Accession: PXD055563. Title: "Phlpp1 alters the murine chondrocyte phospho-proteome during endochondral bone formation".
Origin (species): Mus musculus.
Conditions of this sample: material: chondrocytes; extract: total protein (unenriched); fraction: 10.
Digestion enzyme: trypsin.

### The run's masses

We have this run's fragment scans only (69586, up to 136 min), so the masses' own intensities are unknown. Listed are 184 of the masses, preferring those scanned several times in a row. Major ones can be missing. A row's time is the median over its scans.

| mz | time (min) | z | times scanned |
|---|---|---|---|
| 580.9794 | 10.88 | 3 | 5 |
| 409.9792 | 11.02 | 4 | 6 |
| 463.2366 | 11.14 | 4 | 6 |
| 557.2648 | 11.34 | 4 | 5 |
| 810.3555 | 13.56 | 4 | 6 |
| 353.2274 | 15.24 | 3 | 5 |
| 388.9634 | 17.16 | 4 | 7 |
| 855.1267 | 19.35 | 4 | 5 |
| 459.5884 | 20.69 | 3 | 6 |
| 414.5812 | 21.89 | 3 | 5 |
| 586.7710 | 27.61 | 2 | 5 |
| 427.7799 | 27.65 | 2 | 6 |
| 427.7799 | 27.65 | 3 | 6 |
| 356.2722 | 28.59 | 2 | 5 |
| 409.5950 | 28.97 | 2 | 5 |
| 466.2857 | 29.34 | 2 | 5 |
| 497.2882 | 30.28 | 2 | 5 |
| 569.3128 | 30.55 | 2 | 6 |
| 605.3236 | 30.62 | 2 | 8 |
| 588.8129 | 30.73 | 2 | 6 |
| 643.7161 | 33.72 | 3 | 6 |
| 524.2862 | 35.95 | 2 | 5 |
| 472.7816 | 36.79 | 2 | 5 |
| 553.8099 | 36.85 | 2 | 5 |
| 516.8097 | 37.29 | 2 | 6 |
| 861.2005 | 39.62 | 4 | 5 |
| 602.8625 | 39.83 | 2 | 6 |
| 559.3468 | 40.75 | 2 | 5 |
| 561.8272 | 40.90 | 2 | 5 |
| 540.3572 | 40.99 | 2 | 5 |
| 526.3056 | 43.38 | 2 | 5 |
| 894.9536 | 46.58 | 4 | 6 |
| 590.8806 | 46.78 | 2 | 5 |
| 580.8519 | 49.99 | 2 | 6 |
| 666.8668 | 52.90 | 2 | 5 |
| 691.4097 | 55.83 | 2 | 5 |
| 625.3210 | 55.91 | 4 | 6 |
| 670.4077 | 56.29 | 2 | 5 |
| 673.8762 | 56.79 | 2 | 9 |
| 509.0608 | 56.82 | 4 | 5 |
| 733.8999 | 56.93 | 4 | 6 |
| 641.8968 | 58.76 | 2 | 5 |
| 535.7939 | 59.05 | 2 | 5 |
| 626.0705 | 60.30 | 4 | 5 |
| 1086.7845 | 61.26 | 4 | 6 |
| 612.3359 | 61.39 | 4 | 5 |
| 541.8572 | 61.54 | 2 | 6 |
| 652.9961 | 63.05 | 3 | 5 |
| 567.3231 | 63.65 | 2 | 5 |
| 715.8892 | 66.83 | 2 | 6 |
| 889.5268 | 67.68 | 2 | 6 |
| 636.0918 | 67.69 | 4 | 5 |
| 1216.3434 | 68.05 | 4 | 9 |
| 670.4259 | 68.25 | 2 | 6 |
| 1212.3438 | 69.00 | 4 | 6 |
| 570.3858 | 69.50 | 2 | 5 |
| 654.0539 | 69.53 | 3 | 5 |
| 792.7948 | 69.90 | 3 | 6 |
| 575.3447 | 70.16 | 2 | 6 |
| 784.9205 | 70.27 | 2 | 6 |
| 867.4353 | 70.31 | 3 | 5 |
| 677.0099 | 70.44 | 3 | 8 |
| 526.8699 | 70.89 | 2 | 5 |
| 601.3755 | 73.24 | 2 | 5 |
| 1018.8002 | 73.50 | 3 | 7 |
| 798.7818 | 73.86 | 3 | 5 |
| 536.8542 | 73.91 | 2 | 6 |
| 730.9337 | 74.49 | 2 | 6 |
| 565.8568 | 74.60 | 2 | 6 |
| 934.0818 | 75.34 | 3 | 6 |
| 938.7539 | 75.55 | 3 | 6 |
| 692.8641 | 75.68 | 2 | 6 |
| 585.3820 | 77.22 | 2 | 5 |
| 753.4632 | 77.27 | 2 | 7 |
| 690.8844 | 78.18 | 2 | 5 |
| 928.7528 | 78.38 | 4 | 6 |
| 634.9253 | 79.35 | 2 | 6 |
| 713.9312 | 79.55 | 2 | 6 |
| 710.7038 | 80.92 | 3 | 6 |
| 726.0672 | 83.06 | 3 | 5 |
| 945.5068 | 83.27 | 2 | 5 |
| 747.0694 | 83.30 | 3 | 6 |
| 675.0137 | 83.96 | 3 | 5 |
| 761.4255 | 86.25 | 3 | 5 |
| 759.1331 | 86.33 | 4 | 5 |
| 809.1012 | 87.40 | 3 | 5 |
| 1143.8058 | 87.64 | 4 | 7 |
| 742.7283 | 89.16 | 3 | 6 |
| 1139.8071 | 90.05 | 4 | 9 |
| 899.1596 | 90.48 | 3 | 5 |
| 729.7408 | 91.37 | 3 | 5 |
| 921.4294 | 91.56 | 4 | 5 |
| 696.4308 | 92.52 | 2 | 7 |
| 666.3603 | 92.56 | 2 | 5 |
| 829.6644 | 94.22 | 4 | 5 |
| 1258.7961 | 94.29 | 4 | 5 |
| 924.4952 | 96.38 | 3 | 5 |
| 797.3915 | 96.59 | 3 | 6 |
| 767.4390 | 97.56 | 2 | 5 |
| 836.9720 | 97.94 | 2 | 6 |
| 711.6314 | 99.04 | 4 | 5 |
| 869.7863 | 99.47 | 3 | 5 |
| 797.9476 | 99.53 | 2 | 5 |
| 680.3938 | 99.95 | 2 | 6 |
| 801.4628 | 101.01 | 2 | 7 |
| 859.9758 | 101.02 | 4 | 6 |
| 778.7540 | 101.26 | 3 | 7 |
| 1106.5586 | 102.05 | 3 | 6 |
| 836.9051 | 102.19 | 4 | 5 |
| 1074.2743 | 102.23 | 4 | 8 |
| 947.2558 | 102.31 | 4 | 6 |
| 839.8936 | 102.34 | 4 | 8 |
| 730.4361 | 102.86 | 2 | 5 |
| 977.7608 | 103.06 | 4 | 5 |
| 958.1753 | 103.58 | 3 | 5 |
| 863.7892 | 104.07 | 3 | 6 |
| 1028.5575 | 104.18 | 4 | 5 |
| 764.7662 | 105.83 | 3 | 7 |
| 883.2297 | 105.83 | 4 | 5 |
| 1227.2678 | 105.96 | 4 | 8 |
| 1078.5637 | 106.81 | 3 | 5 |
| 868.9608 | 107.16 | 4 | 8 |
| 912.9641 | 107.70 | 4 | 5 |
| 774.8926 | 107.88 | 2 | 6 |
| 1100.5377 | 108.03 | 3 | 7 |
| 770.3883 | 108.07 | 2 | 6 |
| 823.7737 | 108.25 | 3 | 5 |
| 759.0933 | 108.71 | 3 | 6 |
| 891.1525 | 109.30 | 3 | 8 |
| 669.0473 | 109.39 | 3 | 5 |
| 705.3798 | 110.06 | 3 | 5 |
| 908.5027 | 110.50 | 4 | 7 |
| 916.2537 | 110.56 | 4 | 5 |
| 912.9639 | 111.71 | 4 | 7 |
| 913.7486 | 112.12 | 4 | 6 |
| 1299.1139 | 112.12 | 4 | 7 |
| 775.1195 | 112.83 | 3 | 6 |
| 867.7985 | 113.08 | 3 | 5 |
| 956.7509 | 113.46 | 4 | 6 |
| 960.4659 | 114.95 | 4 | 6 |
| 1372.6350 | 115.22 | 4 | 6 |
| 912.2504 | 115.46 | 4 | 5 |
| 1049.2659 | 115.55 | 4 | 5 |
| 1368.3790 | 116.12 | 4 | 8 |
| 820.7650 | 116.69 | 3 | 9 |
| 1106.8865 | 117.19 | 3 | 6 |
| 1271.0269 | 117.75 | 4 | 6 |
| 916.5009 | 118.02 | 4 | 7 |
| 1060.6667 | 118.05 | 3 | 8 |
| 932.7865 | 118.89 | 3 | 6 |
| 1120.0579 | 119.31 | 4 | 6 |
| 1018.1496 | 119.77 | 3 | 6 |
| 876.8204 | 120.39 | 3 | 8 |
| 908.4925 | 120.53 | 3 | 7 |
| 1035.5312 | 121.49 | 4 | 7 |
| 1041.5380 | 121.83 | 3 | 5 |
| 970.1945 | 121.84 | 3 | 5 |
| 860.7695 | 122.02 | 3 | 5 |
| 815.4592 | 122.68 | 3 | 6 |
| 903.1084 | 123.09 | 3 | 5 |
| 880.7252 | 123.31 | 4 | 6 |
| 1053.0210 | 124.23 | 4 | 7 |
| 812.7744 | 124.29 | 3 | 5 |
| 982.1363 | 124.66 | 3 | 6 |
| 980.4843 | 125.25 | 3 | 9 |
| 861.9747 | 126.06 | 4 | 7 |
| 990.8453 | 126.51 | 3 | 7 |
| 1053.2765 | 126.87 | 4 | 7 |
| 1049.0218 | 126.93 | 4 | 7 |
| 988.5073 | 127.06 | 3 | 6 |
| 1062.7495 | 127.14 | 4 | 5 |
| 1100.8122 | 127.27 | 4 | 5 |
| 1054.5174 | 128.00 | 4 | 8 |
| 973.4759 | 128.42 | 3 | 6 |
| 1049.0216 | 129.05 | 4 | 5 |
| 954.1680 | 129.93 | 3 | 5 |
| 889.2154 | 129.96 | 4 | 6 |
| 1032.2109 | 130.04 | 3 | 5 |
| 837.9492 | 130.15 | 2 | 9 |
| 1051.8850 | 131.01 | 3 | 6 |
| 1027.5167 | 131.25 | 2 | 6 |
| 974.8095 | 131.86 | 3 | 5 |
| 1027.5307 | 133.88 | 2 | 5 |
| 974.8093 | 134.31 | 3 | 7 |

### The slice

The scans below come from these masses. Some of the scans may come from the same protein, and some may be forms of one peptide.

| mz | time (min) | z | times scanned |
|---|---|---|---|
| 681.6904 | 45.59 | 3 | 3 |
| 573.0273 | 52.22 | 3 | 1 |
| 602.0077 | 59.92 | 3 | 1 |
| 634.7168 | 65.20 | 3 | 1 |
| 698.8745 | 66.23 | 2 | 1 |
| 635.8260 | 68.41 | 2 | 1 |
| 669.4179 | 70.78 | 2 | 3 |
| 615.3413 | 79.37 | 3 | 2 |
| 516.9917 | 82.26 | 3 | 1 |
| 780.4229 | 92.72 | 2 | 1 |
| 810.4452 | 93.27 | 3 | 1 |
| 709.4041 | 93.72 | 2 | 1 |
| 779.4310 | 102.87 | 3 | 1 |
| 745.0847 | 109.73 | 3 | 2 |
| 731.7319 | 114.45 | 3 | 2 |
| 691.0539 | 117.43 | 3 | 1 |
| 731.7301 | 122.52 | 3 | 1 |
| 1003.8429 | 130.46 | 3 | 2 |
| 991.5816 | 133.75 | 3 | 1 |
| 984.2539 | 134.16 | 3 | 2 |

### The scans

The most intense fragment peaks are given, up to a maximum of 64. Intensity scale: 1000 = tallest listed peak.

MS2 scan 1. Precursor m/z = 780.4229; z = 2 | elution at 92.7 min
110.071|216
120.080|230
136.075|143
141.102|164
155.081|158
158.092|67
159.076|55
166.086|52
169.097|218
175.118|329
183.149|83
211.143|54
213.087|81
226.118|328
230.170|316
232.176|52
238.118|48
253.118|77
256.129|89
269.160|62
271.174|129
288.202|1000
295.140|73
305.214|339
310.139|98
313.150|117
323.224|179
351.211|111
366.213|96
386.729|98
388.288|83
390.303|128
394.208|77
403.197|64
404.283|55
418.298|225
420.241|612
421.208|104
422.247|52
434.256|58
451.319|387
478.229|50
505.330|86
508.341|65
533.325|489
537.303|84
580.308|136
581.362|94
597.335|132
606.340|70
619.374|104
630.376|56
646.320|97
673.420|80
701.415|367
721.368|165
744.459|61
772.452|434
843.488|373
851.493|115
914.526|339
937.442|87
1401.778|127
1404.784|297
Matched peaks: 120.080: immonium F, 166.086: y1, 226.118: internal PAG, 238.118: internal PAS-H2O, 253.118: y2, 256.129: internal PAS, 305.214: tag ion, 313.150: internal GPAS, 394.208: internal PAGPA, 403.197: y4-H2O, 420.241: b1, 421.208: y4, 478.229: y5, 505.330: a2, 533.325: b2, 630.376: b3, 646.320: y7, 673.420: a4, 701.415: b4, 744.459: a5, 772.452: b5, 843.488: b6, 914.526: b7
Call: (tmtpro)-DLPAAAAPAGPASF
Certainty: secure
Other candidates: -
Protein: 6-phosphogluconolactonase (Pgls, Q9CQ60)

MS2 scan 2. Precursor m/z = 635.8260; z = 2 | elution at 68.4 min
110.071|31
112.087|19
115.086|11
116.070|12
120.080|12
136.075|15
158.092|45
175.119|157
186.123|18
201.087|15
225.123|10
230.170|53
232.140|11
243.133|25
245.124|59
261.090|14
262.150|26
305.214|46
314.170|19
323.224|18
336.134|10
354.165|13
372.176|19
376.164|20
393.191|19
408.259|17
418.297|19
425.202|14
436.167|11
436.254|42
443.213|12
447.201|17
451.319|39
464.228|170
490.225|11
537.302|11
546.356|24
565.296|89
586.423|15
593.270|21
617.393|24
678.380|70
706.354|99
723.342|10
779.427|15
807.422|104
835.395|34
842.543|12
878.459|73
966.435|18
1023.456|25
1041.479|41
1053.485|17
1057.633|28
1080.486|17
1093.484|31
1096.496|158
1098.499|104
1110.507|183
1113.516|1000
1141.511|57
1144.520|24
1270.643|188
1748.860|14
Matched peaks: 112.087: immonium R-NH3, 158.092: y1-NH3, 175.119: y1, 245.124: y2-NH3, 262.150: y2, 305.214: tag ion, 314.170: internal LEA, 354.165: internal ELE-H2O, 372.176: internal ELE, 376.164: y3-NH3, 393.191: y3, 408.259: a1, 436.254: b1, 443.213: internal ELEA, 447.201: y4-NH3, 464.228: y4, 537.302: a2, 565.296: b2, 593.270: y5, 678.380: b3, 706.354: y6, 779.427: a4, 807.422: b4, 835.395: y7, 878.459: b5, 1270.643: precursor
Call: (tmtpro)-MELEAMSR
Certainty: secure
Other candidates: -
Protein: Dolichyl-diphosphooligosaccharide--protein glycosyltransferase subunit TMEM258 (Tmem258, P61166)

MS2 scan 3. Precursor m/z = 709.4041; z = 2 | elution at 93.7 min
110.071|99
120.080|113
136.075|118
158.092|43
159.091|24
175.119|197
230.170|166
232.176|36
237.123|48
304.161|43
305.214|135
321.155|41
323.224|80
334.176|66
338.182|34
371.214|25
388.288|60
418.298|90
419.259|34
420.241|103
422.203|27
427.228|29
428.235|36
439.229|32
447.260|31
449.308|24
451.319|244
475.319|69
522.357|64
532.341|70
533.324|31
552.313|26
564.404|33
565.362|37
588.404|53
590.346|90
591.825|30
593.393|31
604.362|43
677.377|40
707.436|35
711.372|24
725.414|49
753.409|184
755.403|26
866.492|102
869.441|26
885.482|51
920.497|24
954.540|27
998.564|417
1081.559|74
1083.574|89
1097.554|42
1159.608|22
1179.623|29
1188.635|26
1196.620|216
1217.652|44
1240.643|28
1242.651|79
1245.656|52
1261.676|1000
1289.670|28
Matched peaks: 136.075: immonium Y, 158.092: y1-NH3, 175.119: y1, 305.214: tag ion, 321.155: y2-NH3, 334.176: internal LGY, 338.182: y2, 420.241: b1, 422.203: y3-NH3, 439.229: y3, 447.260: internal LGYI, 533.324: b2, 552.313: y4, 590.346: b3, 725.414: a4, 753.409: b4, 866.492: b5, 885.482: y7, 998.564: y8
Call: (tmtpro)-DLGYIITYR
Certainty: secure
Other candidates: -
Protein: Tissue factor (F3, P20352)

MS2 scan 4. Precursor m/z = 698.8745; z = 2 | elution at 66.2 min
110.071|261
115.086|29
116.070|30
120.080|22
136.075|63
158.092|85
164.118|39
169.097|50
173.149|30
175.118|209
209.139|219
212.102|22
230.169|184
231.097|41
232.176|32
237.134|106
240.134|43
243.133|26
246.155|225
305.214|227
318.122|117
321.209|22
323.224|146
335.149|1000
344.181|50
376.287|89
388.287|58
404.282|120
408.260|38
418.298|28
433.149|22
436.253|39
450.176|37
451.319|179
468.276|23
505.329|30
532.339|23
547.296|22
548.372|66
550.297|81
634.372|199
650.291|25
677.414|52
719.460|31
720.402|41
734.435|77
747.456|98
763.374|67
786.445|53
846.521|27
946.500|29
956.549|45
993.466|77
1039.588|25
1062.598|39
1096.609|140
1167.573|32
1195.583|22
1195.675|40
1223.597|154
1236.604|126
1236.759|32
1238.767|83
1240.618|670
Matched peaks: 158.092: y1-NH3, 175.118: y1, 305.214: tag ion, 318.122: y2-NH3, 335.149: y2, 344.181: internal TEI, 376.287: a1, 404.282: b1, 433.149: y3-NH3, 450.176: y3, 505.329: b2, 634.372: b3, 650.291: y5, 719.460: a4, 747.456: b4, 763.374: y6, 846.521: b5, 993.466: y8, 1062.598: b7
Call: (tmtpro)-VTEIVTDC(cam)R
Certainty: secure
Other candidates: -
Protein: Alpha-catulin (Ctnnal1, O88327)

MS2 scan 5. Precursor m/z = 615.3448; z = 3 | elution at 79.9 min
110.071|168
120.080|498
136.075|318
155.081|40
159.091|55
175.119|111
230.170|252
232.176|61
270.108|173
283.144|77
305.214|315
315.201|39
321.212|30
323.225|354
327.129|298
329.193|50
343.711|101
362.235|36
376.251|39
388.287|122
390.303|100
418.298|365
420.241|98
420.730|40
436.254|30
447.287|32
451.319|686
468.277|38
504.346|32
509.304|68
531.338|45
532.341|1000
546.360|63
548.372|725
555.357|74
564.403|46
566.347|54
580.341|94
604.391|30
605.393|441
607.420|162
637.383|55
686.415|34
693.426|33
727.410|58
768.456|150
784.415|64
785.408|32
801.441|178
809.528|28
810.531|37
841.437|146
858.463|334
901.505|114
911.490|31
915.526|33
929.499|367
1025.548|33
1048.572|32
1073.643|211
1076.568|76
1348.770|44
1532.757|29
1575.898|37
Matched peaks: 120.080: immonium F, 136.075: immonium Y, 155.081: internal PG, 270.108: internal PGD, 305.214: tag ion, 327.129: internal PGDG, 390.303: a1, 418.298: b1, 451.319: y1, 504.346: a2, 532.341: b2, 548.372: y2, 605.393: y3, 686.415: b4, 768.456: y4, 784.415: b5-NH3, 801.441: b5, 841.437: b6-NH3, 858.463: b6, 901.505: a7, 911.490: b7-H2O, 915.526: y5, 929.499: b7, 1048.572: a8, 1076.568: b8
Call: (tmtpro)-LNPGDGAFYGPK(tmtpro)
Certainty: favoured
Other candidates: (tmtpro)-INPGDGAFYGPK(tmtpro), outside chance
Mass alone cannot separate the I and L versions.
Protein: Threonine--tRNA ligase 1, cytoplasmic (Tars1, Q9D0R2) (or a close relative)

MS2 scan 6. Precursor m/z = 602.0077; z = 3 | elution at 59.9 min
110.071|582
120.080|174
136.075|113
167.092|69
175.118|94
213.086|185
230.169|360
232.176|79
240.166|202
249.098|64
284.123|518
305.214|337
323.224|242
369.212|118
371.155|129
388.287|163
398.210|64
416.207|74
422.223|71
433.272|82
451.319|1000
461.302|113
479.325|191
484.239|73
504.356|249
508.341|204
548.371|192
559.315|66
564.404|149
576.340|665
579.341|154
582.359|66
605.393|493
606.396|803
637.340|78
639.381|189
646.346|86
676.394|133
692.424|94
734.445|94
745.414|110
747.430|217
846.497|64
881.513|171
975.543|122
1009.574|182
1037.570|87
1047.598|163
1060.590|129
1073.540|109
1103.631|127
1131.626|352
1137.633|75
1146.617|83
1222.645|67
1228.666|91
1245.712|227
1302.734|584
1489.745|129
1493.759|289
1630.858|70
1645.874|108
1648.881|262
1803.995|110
Matched peaks: 120.080: immonium F, 305.214: tag ion, 451.319: y1, 559.315: b2-NH3, 576.340: b2, 582.359: y2, 639.381: y3, 646.346: b3-NH3, 745.414: b4-NH3, 1009.574: a6, 1037.570: b6, 1222.645: b8, 1228.666: y8, 1803.995: precursor
Call: (tmtpro)-RN(deam)SVFQQGMK(tmtpro)
Certainty: secure
Other candidates: -
Protein: Sodium/potassium-transporting ATPase subunit alpha-1 (Atp1a1, Q8VDN2) (or a close relative)

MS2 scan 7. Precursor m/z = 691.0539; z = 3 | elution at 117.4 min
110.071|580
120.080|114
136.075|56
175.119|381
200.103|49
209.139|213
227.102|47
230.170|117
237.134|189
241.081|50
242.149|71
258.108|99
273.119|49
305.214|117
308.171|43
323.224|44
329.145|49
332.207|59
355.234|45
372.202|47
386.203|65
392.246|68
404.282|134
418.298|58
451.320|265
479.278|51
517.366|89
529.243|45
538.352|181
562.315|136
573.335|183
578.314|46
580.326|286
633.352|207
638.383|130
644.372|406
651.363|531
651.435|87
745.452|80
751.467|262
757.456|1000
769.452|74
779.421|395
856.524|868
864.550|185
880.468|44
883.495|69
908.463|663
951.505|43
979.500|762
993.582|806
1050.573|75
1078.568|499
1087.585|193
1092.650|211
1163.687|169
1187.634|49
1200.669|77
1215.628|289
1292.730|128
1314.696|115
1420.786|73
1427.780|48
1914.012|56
Matched peaks: 110.071: immonium H, 175.119: y1, 200.103: internal AQ, 209.139: internal VH-CO, 237.134: internal VH, 242.149: internal IAG, 258.108: internal QE, 273.119: y2-NH3, 305.214: tag ion, 308.171: internal AVH, 329.145: internal AQE, 355.234: internal IAGL, 386.203: y3-NH3, 392.246: b1, 479.278: b2, 562.315: b3-H2O, 573.335: y5, 580.326: b3, 633.352: b4-H2O, 644.372: y6, 651.363: b4, 757.456: y7, 779.421: b5, 856.524: y8, 880.468: a6, 908.463: b6, 951.505: a7, 979.500: b7, 993.582: y9, 1050.573: a8, 1078.568: b8, 1092.650: y10, 1163.687: y11, 1187.634: a9, 1215.628: b9, 1292.730: y12, 1314.696: b10, 1420.786: y13, 1427.780: b11
Call: (tmtpro)-SSTAQEAVHVIAGLLDR
Certainty: secure
Other candidates: -
Protein: Secernin-2 (Scrn2, Q8VCA8)
Probable co-eluting peptide: (tmtpro)-VSFLIPEC(cam)GLLSK(tmtpro) (3+), giving 451.320: y1, 538.352: y2, 638.383: b3, 651.435: y3, 751.467: b4, 864.550: b5

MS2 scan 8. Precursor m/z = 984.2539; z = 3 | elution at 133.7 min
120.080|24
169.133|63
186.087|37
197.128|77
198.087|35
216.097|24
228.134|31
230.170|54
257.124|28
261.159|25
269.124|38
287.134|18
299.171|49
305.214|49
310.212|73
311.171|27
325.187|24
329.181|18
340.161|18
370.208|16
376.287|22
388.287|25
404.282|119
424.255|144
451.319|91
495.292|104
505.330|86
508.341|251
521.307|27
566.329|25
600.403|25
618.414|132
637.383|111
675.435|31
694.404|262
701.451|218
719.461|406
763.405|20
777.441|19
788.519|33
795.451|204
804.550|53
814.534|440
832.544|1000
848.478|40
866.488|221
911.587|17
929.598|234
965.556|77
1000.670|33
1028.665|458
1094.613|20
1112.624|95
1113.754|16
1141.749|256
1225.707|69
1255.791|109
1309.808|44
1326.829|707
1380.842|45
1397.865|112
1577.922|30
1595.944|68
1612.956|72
Matched peaks: 120.080: immonium F, 169.133: internal PV-CO, 186.087: internal NA, 197.128: internal PV, 198.087: internal QS-H2O, 216.097: internal QS, 228.134: internal LN, 257.124: internal NAA, 261.159: internal IF, 269.124: internal AQS-H2O, 287.134: internal AQS, 299.171: internal LNA, 305.214: tag ion, 310.212: internal LPV, 311.171: internal QSI-H2O, 329.181: internal QSI, 370.208: internal LNAA, 376.287: a1, 404.282: b1, 424.255: internal PVLN, 451.319: y1, 495.292: internal PVLNA, 505.330: b2, 508.341: y2, 566.329: internal PVLNAA, 600.403: b3-H2O, 618.414: b3, 637.383: y3, 694.404: y4, 701.451: b4-H2O, 719.461: b4, 777.441: y12++, 795.451: y5, 804.550: a5, 814.534: b5-H2O, 832.544: b5, 848.478: y14++, 866.488: y6, 911.587: b6-H2O, 929.598: b6, 965.556: y7, 1000.670: a7, 1028.665: b7, 1094.613: y8-H2O, 1112.624: y8, 1113.754: a8, 1141.749: b8, 1225.707: y9, 1255.791: b9, 1309.808: b10-NH3, 1326.829: b10, 1380.842: b11-NH3, 1397.865: b11, 1612.956: b13
Call: (tmtpro)-VTLTLPVLNAAQSIIFVATGEGK(tmtpro)
Certainty: secure
Other candidates: -
Protein: 6-phosphogluconolactonase (Pgls, Q9CQ60)

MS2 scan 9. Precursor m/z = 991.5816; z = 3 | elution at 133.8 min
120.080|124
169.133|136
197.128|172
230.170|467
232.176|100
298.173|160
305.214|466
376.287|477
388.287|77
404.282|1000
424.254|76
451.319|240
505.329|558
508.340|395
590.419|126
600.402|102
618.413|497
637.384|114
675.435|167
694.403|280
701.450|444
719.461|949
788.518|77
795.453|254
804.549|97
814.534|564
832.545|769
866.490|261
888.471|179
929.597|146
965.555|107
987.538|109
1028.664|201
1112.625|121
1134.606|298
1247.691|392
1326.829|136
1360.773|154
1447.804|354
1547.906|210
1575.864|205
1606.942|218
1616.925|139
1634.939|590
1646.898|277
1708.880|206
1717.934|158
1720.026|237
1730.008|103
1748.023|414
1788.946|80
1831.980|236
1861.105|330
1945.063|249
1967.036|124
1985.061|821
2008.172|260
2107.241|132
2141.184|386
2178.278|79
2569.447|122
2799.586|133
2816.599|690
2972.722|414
Matched peaks: no assignments
Call: none found

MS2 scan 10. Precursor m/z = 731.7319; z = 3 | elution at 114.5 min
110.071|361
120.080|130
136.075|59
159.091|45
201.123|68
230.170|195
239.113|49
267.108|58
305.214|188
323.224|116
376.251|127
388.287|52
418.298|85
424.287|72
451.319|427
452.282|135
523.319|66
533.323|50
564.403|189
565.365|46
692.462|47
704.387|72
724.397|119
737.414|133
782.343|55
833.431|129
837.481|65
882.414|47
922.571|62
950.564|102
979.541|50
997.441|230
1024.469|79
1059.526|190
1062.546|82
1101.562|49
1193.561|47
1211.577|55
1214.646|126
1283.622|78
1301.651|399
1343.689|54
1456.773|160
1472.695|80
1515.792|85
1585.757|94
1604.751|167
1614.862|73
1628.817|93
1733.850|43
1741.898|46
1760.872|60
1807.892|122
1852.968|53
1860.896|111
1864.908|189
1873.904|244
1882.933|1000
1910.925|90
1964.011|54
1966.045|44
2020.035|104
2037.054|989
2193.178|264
Matched peaks: 120.080: immonium F, 159.091: immonium W, 305.214: tag ion, 424.287: a1, 451.319: y1, 452.282: b1, 565.365: b2, 737.414: b4, 979.541: b6, 1101.562: y6, 1214.646: y7, 1343.689: y8, 1456.773: y9, 1628.817: y11, 1741.898: y12, 2193.178: precursor
Call: (tmtpro)-FLGDIEIWNQAEK(tmtpro), carrying a sodium ion in place of a proton (+21.982 Da) at an undetermined site
Certainty: probable
Other candidates: -
Protein: Threonine--tRNA ligase 1, cytoplasmic (Tars1, Q9D0R2)

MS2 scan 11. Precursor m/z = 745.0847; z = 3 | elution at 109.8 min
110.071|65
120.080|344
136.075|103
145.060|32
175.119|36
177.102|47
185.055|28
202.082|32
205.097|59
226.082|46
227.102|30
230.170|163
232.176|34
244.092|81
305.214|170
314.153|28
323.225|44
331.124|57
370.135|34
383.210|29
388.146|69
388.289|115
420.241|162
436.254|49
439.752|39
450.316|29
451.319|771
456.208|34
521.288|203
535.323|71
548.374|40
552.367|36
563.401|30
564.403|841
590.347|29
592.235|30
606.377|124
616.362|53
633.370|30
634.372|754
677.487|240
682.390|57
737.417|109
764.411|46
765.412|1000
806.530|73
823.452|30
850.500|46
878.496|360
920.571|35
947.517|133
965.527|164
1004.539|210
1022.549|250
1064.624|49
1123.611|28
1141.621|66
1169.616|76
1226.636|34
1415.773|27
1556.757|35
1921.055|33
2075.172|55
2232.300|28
Matched peaks: 120.080: immonium F, 145.060: internal SG, 177.102: internal GF-CO, 202.082: internal SN, 205.097: internal GF, 226.082: internal NE-H2O, 244.092: internal NE, 305.214: tag ion, 331.124: internal SNE, 388.146: internal GSNE, 420.241: b1, 451.319: y1, 521.288: b2, 564.403: y2, 606.377: a3, 616.362: b3-H2O, 634.372: b3, 677.487: y3, 737.417: a4, 765.412: b4, 806.530: y4, 850.500: a5, 878.496: b5, 920.571: y5, 947.517: b6-H2O, 965.527: b6, 1004.539: b7-H2O, 1022.549: b7, 1064.624: y7, 1141.621: a8, 1169.616: b8, 1226.636: b9, 1556.757: b12
Call: (tmtpro)-DTLMLSGFGSNEILK(tmtpro)
Certainty: secure
Other candidates: -
Protein: TBC1 domain family member 17 (Tbc1d17, Q8BYH7)

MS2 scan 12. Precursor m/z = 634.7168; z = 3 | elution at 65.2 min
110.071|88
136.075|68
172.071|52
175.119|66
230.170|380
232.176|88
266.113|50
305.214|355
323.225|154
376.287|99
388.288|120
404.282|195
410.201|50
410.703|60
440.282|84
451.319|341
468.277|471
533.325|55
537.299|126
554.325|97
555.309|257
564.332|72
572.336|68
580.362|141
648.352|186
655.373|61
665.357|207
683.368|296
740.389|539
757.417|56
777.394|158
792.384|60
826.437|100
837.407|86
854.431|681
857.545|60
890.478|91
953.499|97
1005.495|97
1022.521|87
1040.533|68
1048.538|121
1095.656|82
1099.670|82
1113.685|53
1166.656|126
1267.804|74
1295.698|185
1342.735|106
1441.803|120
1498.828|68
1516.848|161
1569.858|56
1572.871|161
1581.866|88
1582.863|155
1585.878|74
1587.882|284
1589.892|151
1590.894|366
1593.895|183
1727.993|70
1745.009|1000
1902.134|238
Matched peaks: 305.214: tag ion, 376.287: a1, 404.282: b1, 451.319: y1, 533.325: b2, 580.362: y2, 648.352: b3, 777.394: b4, 890.478: b5, 1902.134: precursor
Call: (tmtpro)-VEDELK(tmtpro)EK(tmtpro)
Certainty: probable
Other candidates: -
Protein: Structural maintenance of chromosomes protein 1A (Smc1a, Q9CU62)

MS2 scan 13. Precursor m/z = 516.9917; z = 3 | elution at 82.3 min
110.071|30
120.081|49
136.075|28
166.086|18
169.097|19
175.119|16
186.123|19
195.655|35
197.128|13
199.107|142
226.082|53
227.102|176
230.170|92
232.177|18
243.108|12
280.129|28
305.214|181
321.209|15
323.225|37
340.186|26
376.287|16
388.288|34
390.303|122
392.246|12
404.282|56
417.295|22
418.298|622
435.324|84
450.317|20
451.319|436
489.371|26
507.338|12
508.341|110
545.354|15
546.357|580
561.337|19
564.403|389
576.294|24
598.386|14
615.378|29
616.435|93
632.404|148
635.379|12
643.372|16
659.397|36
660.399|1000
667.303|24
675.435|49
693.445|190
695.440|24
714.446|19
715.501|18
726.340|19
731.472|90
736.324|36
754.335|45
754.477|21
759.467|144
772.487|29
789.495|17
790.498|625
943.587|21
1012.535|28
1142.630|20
Matched peaks: 197.128: internal VP, 199.107: internal PE-CO, 227.102: internal PE, 243.108: internal QN, 305.214: tag ion, 340.186: internal PEL, 390.303: a1, 418.298: b1, 451.319: y1, 546.357: b2, 564.403: y2, 632.404: a3, 643.372: b3-NH3, 660.399: b3, 675.435: y3-H2O, 693.445: y3, 731.472: a4, 759.467: b4, 772.487: y4-H2O, 790.498: y4
Call: (tmtpro)-LQNVPELK(tmtpro)
Certainty: secure
Other candidates: -
Protein: TBC1 domain family member 17 (Tbc1d17, Q8BYH7)

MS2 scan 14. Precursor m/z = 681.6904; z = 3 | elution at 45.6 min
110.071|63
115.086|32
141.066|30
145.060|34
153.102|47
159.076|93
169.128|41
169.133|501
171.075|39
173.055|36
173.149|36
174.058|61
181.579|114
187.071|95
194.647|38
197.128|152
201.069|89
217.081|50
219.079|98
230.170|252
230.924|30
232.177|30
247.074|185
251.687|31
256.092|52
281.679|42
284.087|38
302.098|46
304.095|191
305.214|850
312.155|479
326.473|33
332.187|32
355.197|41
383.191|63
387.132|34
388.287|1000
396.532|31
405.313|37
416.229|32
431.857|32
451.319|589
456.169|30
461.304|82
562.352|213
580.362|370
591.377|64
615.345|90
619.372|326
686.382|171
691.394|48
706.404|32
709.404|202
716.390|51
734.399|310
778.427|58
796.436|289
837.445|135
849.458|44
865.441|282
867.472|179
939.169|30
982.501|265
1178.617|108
Matched peaks: 219.079: a2, 247.074: b2, 281.679: y2-H2O++, 284.087: internal DGE-H2O, 302.098: internal DGE, 304.095: b3, 305.214: tag ion, 312.155: internal PVD, 383.191: internal PVDA, 451.319: y1, 562.352: y2-H2O, 580.362: y2, 619.372: internal GEK(tmtpro), 691.394: y3-H2O, 709.404: y3, 734.399: internal DGEK(tmtpro), 778.427: y4-H2O, 796.436: y4, 837.445: a5, 849.458: y5-H2O, 865.441: b5, 867.472: y5, 982.501: y6, 1178.617: y8
Call: MDGEK(tmtpro)PVDASEEK(tmtpro)
Certainty: secure
Other candidates: -
Protein: Threonine--tRNA ligase 1, cytoplasmic (Tars1, Q9D0R2)

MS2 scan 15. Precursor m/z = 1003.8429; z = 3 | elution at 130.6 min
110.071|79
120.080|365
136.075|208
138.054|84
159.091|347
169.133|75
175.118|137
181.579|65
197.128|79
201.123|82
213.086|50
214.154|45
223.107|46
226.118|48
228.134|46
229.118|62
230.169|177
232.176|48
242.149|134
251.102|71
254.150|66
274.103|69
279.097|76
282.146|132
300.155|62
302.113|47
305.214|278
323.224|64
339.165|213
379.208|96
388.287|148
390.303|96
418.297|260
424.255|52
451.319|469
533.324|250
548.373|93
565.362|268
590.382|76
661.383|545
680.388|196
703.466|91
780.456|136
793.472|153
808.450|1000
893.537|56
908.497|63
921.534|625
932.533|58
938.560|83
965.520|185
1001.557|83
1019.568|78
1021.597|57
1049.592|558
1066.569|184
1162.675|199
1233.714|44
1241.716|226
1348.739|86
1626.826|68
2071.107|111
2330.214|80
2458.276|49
Matched peaks: 120.080: immonium F, 136.075: immonium Y, 159.091: immonium W, 201.123: internal DL-CO, 214.154: internal LQ-CO, 229.118: internal DL, 242.149: internal LQ, 251.102: internal DY-CO, 274.103: internal TGD, 279.097: internal DY, 300.155: internal LAD, 302.113: internal DW, 305.214: tag ion, 390.303: a1, 418.297: b1, 451.319: y1, 533.324: b2, 565.362: y2, 661.383: b3, 680.388: y3, 780.456: a4, 793.472: y4, 808.450: b4, 893.537: a5, 908.497: y5, 921.534: b5, 965.520: y6, 1021.597: a6, 1049.592: b6, 1066.569: y7, 1162.675: b7, 1233.714: b8, 1348.739: b9, 1626.826: b11
Call: (tmtpro)-IDQFLQLADYDWMTGDLDNK(tmtpro)
Certainty: secure
Other candidates: -
Protein: Exocyst complex component 6B (Exoc6b, A6H5Z3)

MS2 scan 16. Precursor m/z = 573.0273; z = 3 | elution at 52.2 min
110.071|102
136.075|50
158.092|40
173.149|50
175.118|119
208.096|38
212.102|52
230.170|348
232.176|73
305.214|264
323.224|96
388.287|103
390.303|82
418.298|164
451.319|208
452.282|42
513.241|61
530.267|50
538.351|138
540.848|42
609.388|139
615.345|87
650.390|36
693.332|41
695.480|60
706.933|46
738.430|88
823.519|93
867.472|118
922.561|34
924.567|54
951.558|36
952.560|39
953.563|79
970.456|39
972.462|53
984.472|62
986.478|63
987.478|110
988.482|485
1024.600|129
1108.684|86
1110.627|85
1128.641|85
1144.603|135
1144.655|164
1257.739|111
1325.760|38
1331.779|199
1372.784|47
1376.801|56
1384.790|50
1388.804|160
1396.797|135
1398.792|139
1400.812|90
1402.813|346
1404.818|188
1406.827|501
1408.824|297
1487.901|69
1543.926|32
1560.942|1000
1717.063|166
Matched peaks: 305.214: tag ion, 390.303: a1, 418.298: b1, 451.319: y1, 538.351: y2, 609.388: y3, 650.390: y6++, 738.430: y4, 867.472: y5, 1108.684: b4, 1717.063: precursor
Call: (tmtpro)-LK(tmtpro)EEASK(tmtpro)
Certainty: probable
Other candidates: -
Protein: Structural maintenance of chromosomes protein 1A (Smc1a, Q9CU62) (or a close relative)

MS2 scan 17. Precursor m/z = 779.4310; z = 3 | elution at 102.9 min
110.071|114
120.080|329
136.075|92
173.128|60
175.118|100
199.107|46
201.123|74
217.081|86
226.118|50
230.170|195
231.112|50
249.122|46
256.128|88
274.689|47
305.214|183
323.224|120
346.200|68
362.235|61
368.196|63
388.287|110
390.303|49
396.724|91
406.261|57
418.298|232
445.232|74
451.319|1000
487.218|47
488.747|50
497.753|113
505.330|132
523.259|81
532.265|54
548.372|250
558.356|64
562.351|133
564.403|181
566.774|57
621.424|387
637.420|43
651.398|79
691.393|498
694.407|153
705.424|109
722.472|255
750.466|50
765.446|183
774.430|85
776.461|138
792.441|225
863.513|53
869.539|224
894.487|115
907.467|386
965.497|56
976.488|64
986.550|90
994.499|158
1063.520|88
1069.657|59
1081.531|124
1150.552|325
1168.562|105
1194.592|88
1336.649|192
Matched peaks: 120.080: immonium F, 173.128: internal SI-CO, 201.123: internal SI, 217.081: internal TD, 231.112: internal FT-H2O, 249.122: internal FT, 305.214: tag ion, 390.303: a1, 418.298: b1, 451.319: y1, 505.330: b2, 562.351: b3, 564.403: y2, 621.424: y3, 691.393: b4, 722.472: y4, 774.430: b5-H2O, 792.441: b5, 869.539: y5, 907.467: b6, 976.488: b7-H2O, 994.499: b7, 1063.520: b8-H2O, 1069.657: y7, 1081.531: b8, 1150.552: b9-H2O, 1168.562: b9, 1336.649: b11-H2O
Call: (tmtpro)-LSGETDSSSVSIFTGIK(tmtpro)
Certainty: secure
Other candidates: -
Protein: Alpha-catulin (Ctnnal1, O88327)

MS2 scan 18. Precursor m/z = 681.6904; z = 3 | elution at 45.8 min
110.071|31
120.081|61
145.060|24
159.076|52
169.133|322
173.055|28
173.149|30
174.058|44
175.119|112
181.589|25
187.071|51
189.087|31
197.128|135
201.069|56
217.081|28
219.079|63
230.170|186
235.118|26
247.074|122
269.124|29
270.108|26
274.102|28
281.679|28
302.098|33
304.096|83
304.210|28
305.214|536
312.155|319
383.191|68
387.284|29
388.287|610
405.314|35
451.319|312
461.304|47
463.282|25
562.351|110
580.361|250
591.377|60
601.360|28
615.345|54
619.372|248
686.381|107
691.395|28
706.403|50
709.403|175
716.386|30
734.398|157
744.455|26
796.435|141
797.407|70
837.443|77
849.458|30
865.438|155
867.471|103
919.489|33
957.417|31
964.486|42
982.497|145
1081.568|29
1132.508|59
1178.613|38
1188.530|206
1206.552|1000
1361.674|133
The same precursor as scan 14 and at about the same time. Shared peaks include that scan's b5, y1, y2, y3, y4, y5, y6 and y8.
Matched peaks: 219.079: a2, 247.074: b2, 274.102: internal DAS, 281.679: y2-H2O++, 302.098: internal DGE, 304.096: b3, 305.214: tag ion, 312.155: internal PVD, 383.191: internal PVDA, 451.319: y1, 562.351: y2-H2O, 580.361: y2, 601.360: internal GEK(tmtpro)-H2O, 619.372: internal GEK(tmtpro), 691.395: y3-H2O, 709.403: y3, 734.398: internal DGEK(tmtpro), 744.455: internal K(tmtpro)PVD, 796.435: y4, 837.443: a5, 849.458: y5-H2O, 865.438: b5, 867.471: y5, 964.486: y6-H2O, 982.497: y6, 1081.568: y7, 1178.613: y8
Call: MDGEK(tmtpro)PVDASEEK(tmtpro)
Certainty: secure
Other candidates: -
Protein: Threonine--tRNA ligase 1, cytoplasmic (Tars1, Q9D0R2)

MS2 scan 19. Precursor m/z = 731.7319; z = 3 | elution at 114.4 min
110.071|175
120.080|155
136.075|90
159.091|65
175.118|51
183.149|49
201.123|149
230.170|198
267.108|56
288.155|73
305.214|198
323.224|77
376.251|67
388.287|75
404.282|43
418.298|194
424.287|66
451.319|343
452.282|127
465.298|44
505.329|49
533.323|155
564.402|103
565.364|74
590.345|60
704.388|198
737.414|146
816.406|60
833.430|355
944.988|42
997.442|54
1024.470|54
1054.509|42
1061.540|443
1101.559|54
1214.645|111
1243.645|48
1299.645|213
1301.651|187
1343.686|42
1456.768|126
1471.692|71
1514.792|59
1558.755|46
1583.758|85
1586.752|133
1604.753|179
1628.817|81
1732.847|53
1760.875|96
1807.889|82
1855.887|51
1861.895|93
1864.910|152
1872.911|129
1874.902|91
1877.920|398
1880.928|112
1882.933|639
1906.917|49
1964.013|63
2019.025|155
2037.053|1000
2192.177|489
The same precursor as scan 10 and at about the same time. Shared peaks include that scan's b2, b4, y1, y6, y7, y8, y9 and y11.
Matched peaks: 120.080: immonium F, 159.091: immonium W, 305.214: tag ion, 424.287: a1, 451.319: y1, 452.282: b1, 565.364: b2, 737.414: b4, 1101.559: y6, 1214.645: y7, 1343.686: y8, 1456.768: y9, 1628.817: y11
Call: (tmtpro)-FLGDIEIWNQAEK(tmtpro) and a sodium ion in place of a proton (+21.982 Da), position not fixed by the fragments
Certainty: favoured
Other candidates: -
Protein: Threonine--tRNA ligase 1, cytoplasmic (Tars1, Q9D0R2), if the peptide is right

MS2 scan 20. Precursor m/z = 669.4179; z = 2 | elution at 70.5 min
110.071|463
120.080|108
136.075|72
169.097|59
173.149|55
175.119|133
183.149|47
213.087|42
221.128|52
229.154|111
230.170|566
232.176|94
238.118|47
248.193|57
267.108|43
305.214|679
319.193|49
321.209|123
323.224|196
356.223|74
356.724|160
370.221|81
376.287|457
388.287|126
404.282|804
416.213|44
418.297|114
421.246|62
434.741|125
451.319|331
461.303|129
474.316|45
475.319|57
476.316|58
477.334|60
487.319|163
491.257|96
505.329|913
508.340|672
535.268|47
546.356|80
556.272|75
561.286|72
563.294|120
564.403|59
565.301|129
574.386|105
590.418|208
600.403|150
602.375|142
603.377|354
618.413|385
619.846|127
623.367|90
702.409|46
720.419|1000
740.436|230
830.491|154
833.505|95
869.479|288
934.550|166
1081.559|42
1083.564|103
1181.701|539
Matched peaks: 213.087: internal PD, 305.214: tag ion, 376.287: a1, 404.282: b1, 451.319: y1, 477.334: a2, 487.319: b2-H2O, 505.329: b2, 508.340: y2, 590.418: a3, 600.403: b3-H2O, 618.413: b3, 623.367: y3, 702.409: y4-H2O, 720.419: y4, 830.491: b5, 833.505: y5, 934.550: y6
Call: (tmtpro)-VTLPDGK(tmtpro)
Certainty: secure
Other candidates: -
Protein: Threonine--tRNA ligase 1, cytoplasmic (Tars1, Q9D0R2)

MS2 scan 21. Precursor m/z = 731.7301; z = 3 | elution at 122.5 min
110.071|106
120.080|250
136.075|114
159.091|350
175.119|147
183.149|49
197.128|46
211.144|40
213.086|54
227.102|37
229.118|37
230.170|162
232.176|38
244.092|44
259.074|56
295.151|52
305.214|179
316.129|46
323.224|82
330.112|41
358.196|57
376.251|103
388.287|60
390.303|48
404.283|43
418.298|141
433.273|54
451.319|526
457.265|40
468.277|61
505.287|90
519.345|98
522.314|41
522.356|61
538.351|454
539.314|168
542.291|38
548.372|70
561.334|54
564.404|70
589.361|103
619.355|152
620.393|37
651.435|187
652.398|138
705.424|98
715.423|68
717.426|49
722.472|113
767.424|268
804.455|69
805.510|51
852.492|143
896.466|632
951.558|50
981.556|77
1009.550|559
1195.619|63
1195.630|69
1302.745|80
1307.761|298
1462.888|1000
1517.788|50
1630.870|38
Matched peaks: 136.075: immonium Y, 159.091: immonium W, 229.118: internal ID, 305.214: tag ion, 316.129: internal WE, 376.251: b1, 451.319: y1, 538.351: y2, 539.314: b2, 651.435: y3, 652.398: b3, 722.472: y4, 767.424: b4, 805.510: y5-CH4SO, 896.466: b5, 981.556: a6, 1009.550: b6, 1195.630: b7
Call: (tmtpro)-AYIDELWEM(ox)ALSK(tmtpro)
Certainty: secure
Other candidates: -
Protein: Exocyst complex component 6B (Exoc6b, A6H5Z3)

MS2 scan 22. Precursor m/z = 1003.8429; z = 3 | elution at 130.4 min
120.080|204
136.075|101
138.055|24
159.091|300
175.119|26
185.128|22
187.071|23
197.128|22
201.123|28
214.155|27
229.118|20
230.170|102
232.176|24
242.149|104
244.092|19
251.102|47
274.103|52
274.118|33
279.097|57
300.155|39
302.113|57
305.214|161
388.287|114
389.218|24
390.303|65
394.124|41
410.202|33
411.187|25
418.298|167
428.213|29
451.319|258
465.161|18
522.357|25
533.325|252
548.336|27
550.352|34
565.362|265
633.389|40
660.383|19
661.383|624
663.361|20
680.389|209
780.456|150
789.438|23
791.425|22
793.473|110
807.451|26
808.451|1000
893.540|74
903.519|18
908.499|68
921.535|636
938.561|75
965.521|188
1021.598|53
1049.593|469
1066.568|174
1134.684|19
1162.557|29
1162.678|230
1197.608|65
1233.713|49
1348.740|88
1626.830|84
The same precursor as scan 15 and at about the same time. Recurring here: scan 15's b11, y1, y2, y3, y4, y5, y6 and y7.
Matched peaks: 120.080: immonium F, 136.075: immonium Y, 159.091: immonium W, 185.128: internal LA, 187.071: internal AD, 201.123: internal DL-CO, 214.155: internal LQ-CO, 229.118: internal DL, 242.149: internal LQ, 244.092: internal DQ, 251.102: internal DY-CO, 274.103: internal TGD, 274.118: internal DW-CO, 279.097: internal DY, 300.155: internal LAD, 302.113: internal DW, 305.214: tag ion, 389.218: internal QFL, 390.303: a1, 394.124: internal DYD, 418.298: b1, 428.213: internal QLAD, 451.319: y1, 465.161: internal ADYD, 533.325: b2, 548.336: y2-NH3, 565.362: y2, 633.389: a3, 661.383: b3, 663.361: y3-NH3, 680.389: y3, 780.456: a4, 791.425: b4-NH3, 793.473: y4, 808.451: b4, 893.540: a5, 903.519: b5-H2O, 908.499: y5, 921.535: b5, 965.521: y6, 1021.598: a6, 1049.593: b6, 1066.568: y7, 1134.684: a7, 1162.678: b7, 1197.608: y8, 1233.713: b8, 1348.740: b9, 1626.830: b11
Call: (tmtpro)-IDQFLQLADYDWMTGDLDNK(tmtpro)
Certainty: secure
Other candidates: -
Protein: Exocyst complex component 6B (Exoc6b, A6H5Z3)

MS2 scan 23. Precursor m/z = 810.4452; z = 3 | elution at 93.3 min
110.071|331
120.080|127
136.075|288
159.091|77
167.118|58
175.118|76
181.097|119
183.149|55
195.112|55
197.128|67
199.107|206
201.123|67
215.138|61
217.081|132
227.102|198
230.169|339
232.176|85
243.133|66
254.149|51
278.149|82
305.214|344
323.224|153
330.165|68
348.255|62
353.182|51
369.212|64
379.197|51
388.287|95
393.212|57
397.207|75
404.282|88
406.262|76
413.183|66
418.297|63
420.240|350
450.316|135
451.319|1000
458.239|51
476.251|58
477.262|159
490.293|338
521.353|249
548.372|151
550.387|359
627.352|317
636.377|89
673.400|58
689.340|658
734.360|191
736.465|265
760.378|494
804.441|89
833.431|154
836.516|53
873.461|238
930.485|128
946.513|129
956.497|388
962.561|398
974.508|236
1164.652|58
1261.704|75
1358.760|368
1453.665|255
Matched peaks: 159.091: immonium W, 167.118: internal PP-CO, 181.097: internal TP-H2O, 195.112: internal PP, 197.128: internal LT-H2O, 199.107: internal TP, 215.138: internal LT, 227.102: internal PE, 305.214: tag ion, 393.212: internal TPPP, 397.207: internal PN(deam)AL, 413.183: internal PEW, 420.240: b1, 451.319: y1, 477.262: b2, 550.387: y2, 689.340: b4, 736.465: y3, 760.378: b5, 804.441: precursor-H2O+++, 873.461: b6, 946.513: a7, 956.497: b7-H2O, 962.561: y5, 974.508: b7, 1164.652: y7, 1261.704: y8, 1358.760: y9
Call: (tmtpro)-DGPN(deam)ALTPPPTTPEWVK(tmtpro)
Certainty: secure
Other candidates: -
Protein: Sodium/potassium-transporting ATPase subunit alpha-1 (Atp1a1, Q8VDN2) (or a close relative)

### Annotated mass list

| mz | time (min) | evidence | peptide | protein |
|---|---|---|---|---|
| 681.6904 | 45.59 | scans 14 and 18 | MDGEK(tmtpro)PVDASEEK(tmtpro) | Tars1 |
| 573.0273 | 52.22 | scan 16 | (tmtpro)-LK(tmtpro)EEASK(tmtpro) | Smc1a (or a close relative) |
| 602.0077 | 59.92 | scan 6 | (tmtpro)-RN(deam)SVFQQGMK(tmtpro) | Atp1a1 (or a close relative) |
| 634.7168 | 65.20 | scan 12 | (tmtpro)-VEDELK(tmtpro)EK(tmtpro) | Smc1a |
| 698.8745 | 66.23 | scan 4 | (tmtpro)-VTEIVTDC(cam)R | Ctnnal1 |
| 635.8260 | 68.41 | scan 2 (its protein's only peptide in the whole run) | (tmtpro)-MELEAMSR | Tmem258 (rests on one peptide) |
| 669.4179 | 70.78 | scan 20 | (tmtpro)-VTLPDGK(tmtpro) | Tars1 |
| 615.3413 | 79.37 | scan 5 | (tmtpro)-LNPGDGAFYGPK(tmtpro) (I or L uncertain) | Tars1 (or a close relative) |
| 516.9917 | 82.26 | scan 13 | (tmtpro)-LQNVPELK(tmtpro) | Tbc1d17 |
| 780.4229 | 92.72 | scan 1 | (tmtpro)-DLPAAAAPAGPASF | Pgls |
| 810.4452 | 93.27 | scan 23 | (tmtpro)-DGPN(deam)ALTPPPTTPEWVK(tmtpro) | Atp1a1 (or a close relative) |
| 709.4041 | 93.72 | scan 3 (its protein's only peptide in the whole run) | (tmtpro)-DLGYIITYR | F3 (rests on one peptide) |
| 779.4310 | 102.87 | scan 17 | (tmtpro)-LSGETDSSSVSIFTGIK(tmtpro) | Ctnnal1 |
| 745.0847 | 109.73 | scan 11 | (tmtpro)-DTLMLSGFGSNEILK(tmtpro) | Tbc1d17 |
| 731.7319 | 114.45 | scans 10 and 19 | (tmtpro)-FLGDIEIWNQAEK(tmtpro) + a sodium ion in place of a proton (+21.982 Da) (site open) | Tars1 |
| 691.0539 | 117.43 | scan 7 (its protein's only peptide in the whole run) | (tmtpro)-SSTAQEAVHVIAGLLDR | Scrn2 (rests on one peptide) |
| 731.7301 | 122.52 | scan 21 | (tmtpro)-AYIDELWEM(ox)ALSK(tmtpro) | Exoc6b |
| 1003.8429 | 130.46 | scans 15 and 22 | (tmtpro)-IDQFLQLADYDWMTGDLDNK(tmtpro) | Exoc6b |
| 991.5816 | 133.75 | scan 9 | unknown | - |
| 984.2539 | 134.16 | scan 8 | (tmtpro)-VTLTLPVLNAAQSIIFVATGEGK(tmtpro) | Pgls |

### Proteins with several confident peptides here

- Scans 1 and 8: 2 peptides of 6-phosphogluconolactonase (Pgls, Q9CQ60). These scans cover residues 57-70 and 186-208 of its 257 residues.
- Scans 4 and 17: 2 peptides of Alpha-catulin (Ctnnal1, O88327). These scans cover residues 271-296 of its 731 residues.
- Scans 5, 10, 14, 18 and 20: 4 peptides of Threonine--tRNA ligase 1, cytoplasmic (Tars1, Q9D0R2). These scans cover residues 13-25, 84-90, 504-516 and 531-542 of its 722 residues. 1 of the peptides could also come from a close relative. Scan 19 may belong here too.
- Scans 6 and 23: 2 peptides of Sodium/potassium-transporting ATPase subunit alpha-1 (Atp1a1, Q8VDN2). These scans cover residues 75-91 and 941-950 of its 1023 residues. Each could also come from a close relative.
- Scans 11 and 13: 2 peptides of TBC1 domain family member 17 (Tbc1d17, Q8BYH7). These scans cover residues 296-303 and 539-553 of its 645 residues.
- Scans 12 and 16: 2 peptides of Structural maintenance of chromosomes protein 1A (Smc1a, Q9CU62). These scans cover residues 259-266 and 378-384 of its 1233 residues. 1 of the peptides could also come from a close relative.
- Scans 15, 21 and 22: 2 peptides of Exocyst complex component 6B (Exoc6b, A6H5Z3). These scans cover residues 367-379 and 617-636 of its 810 residues.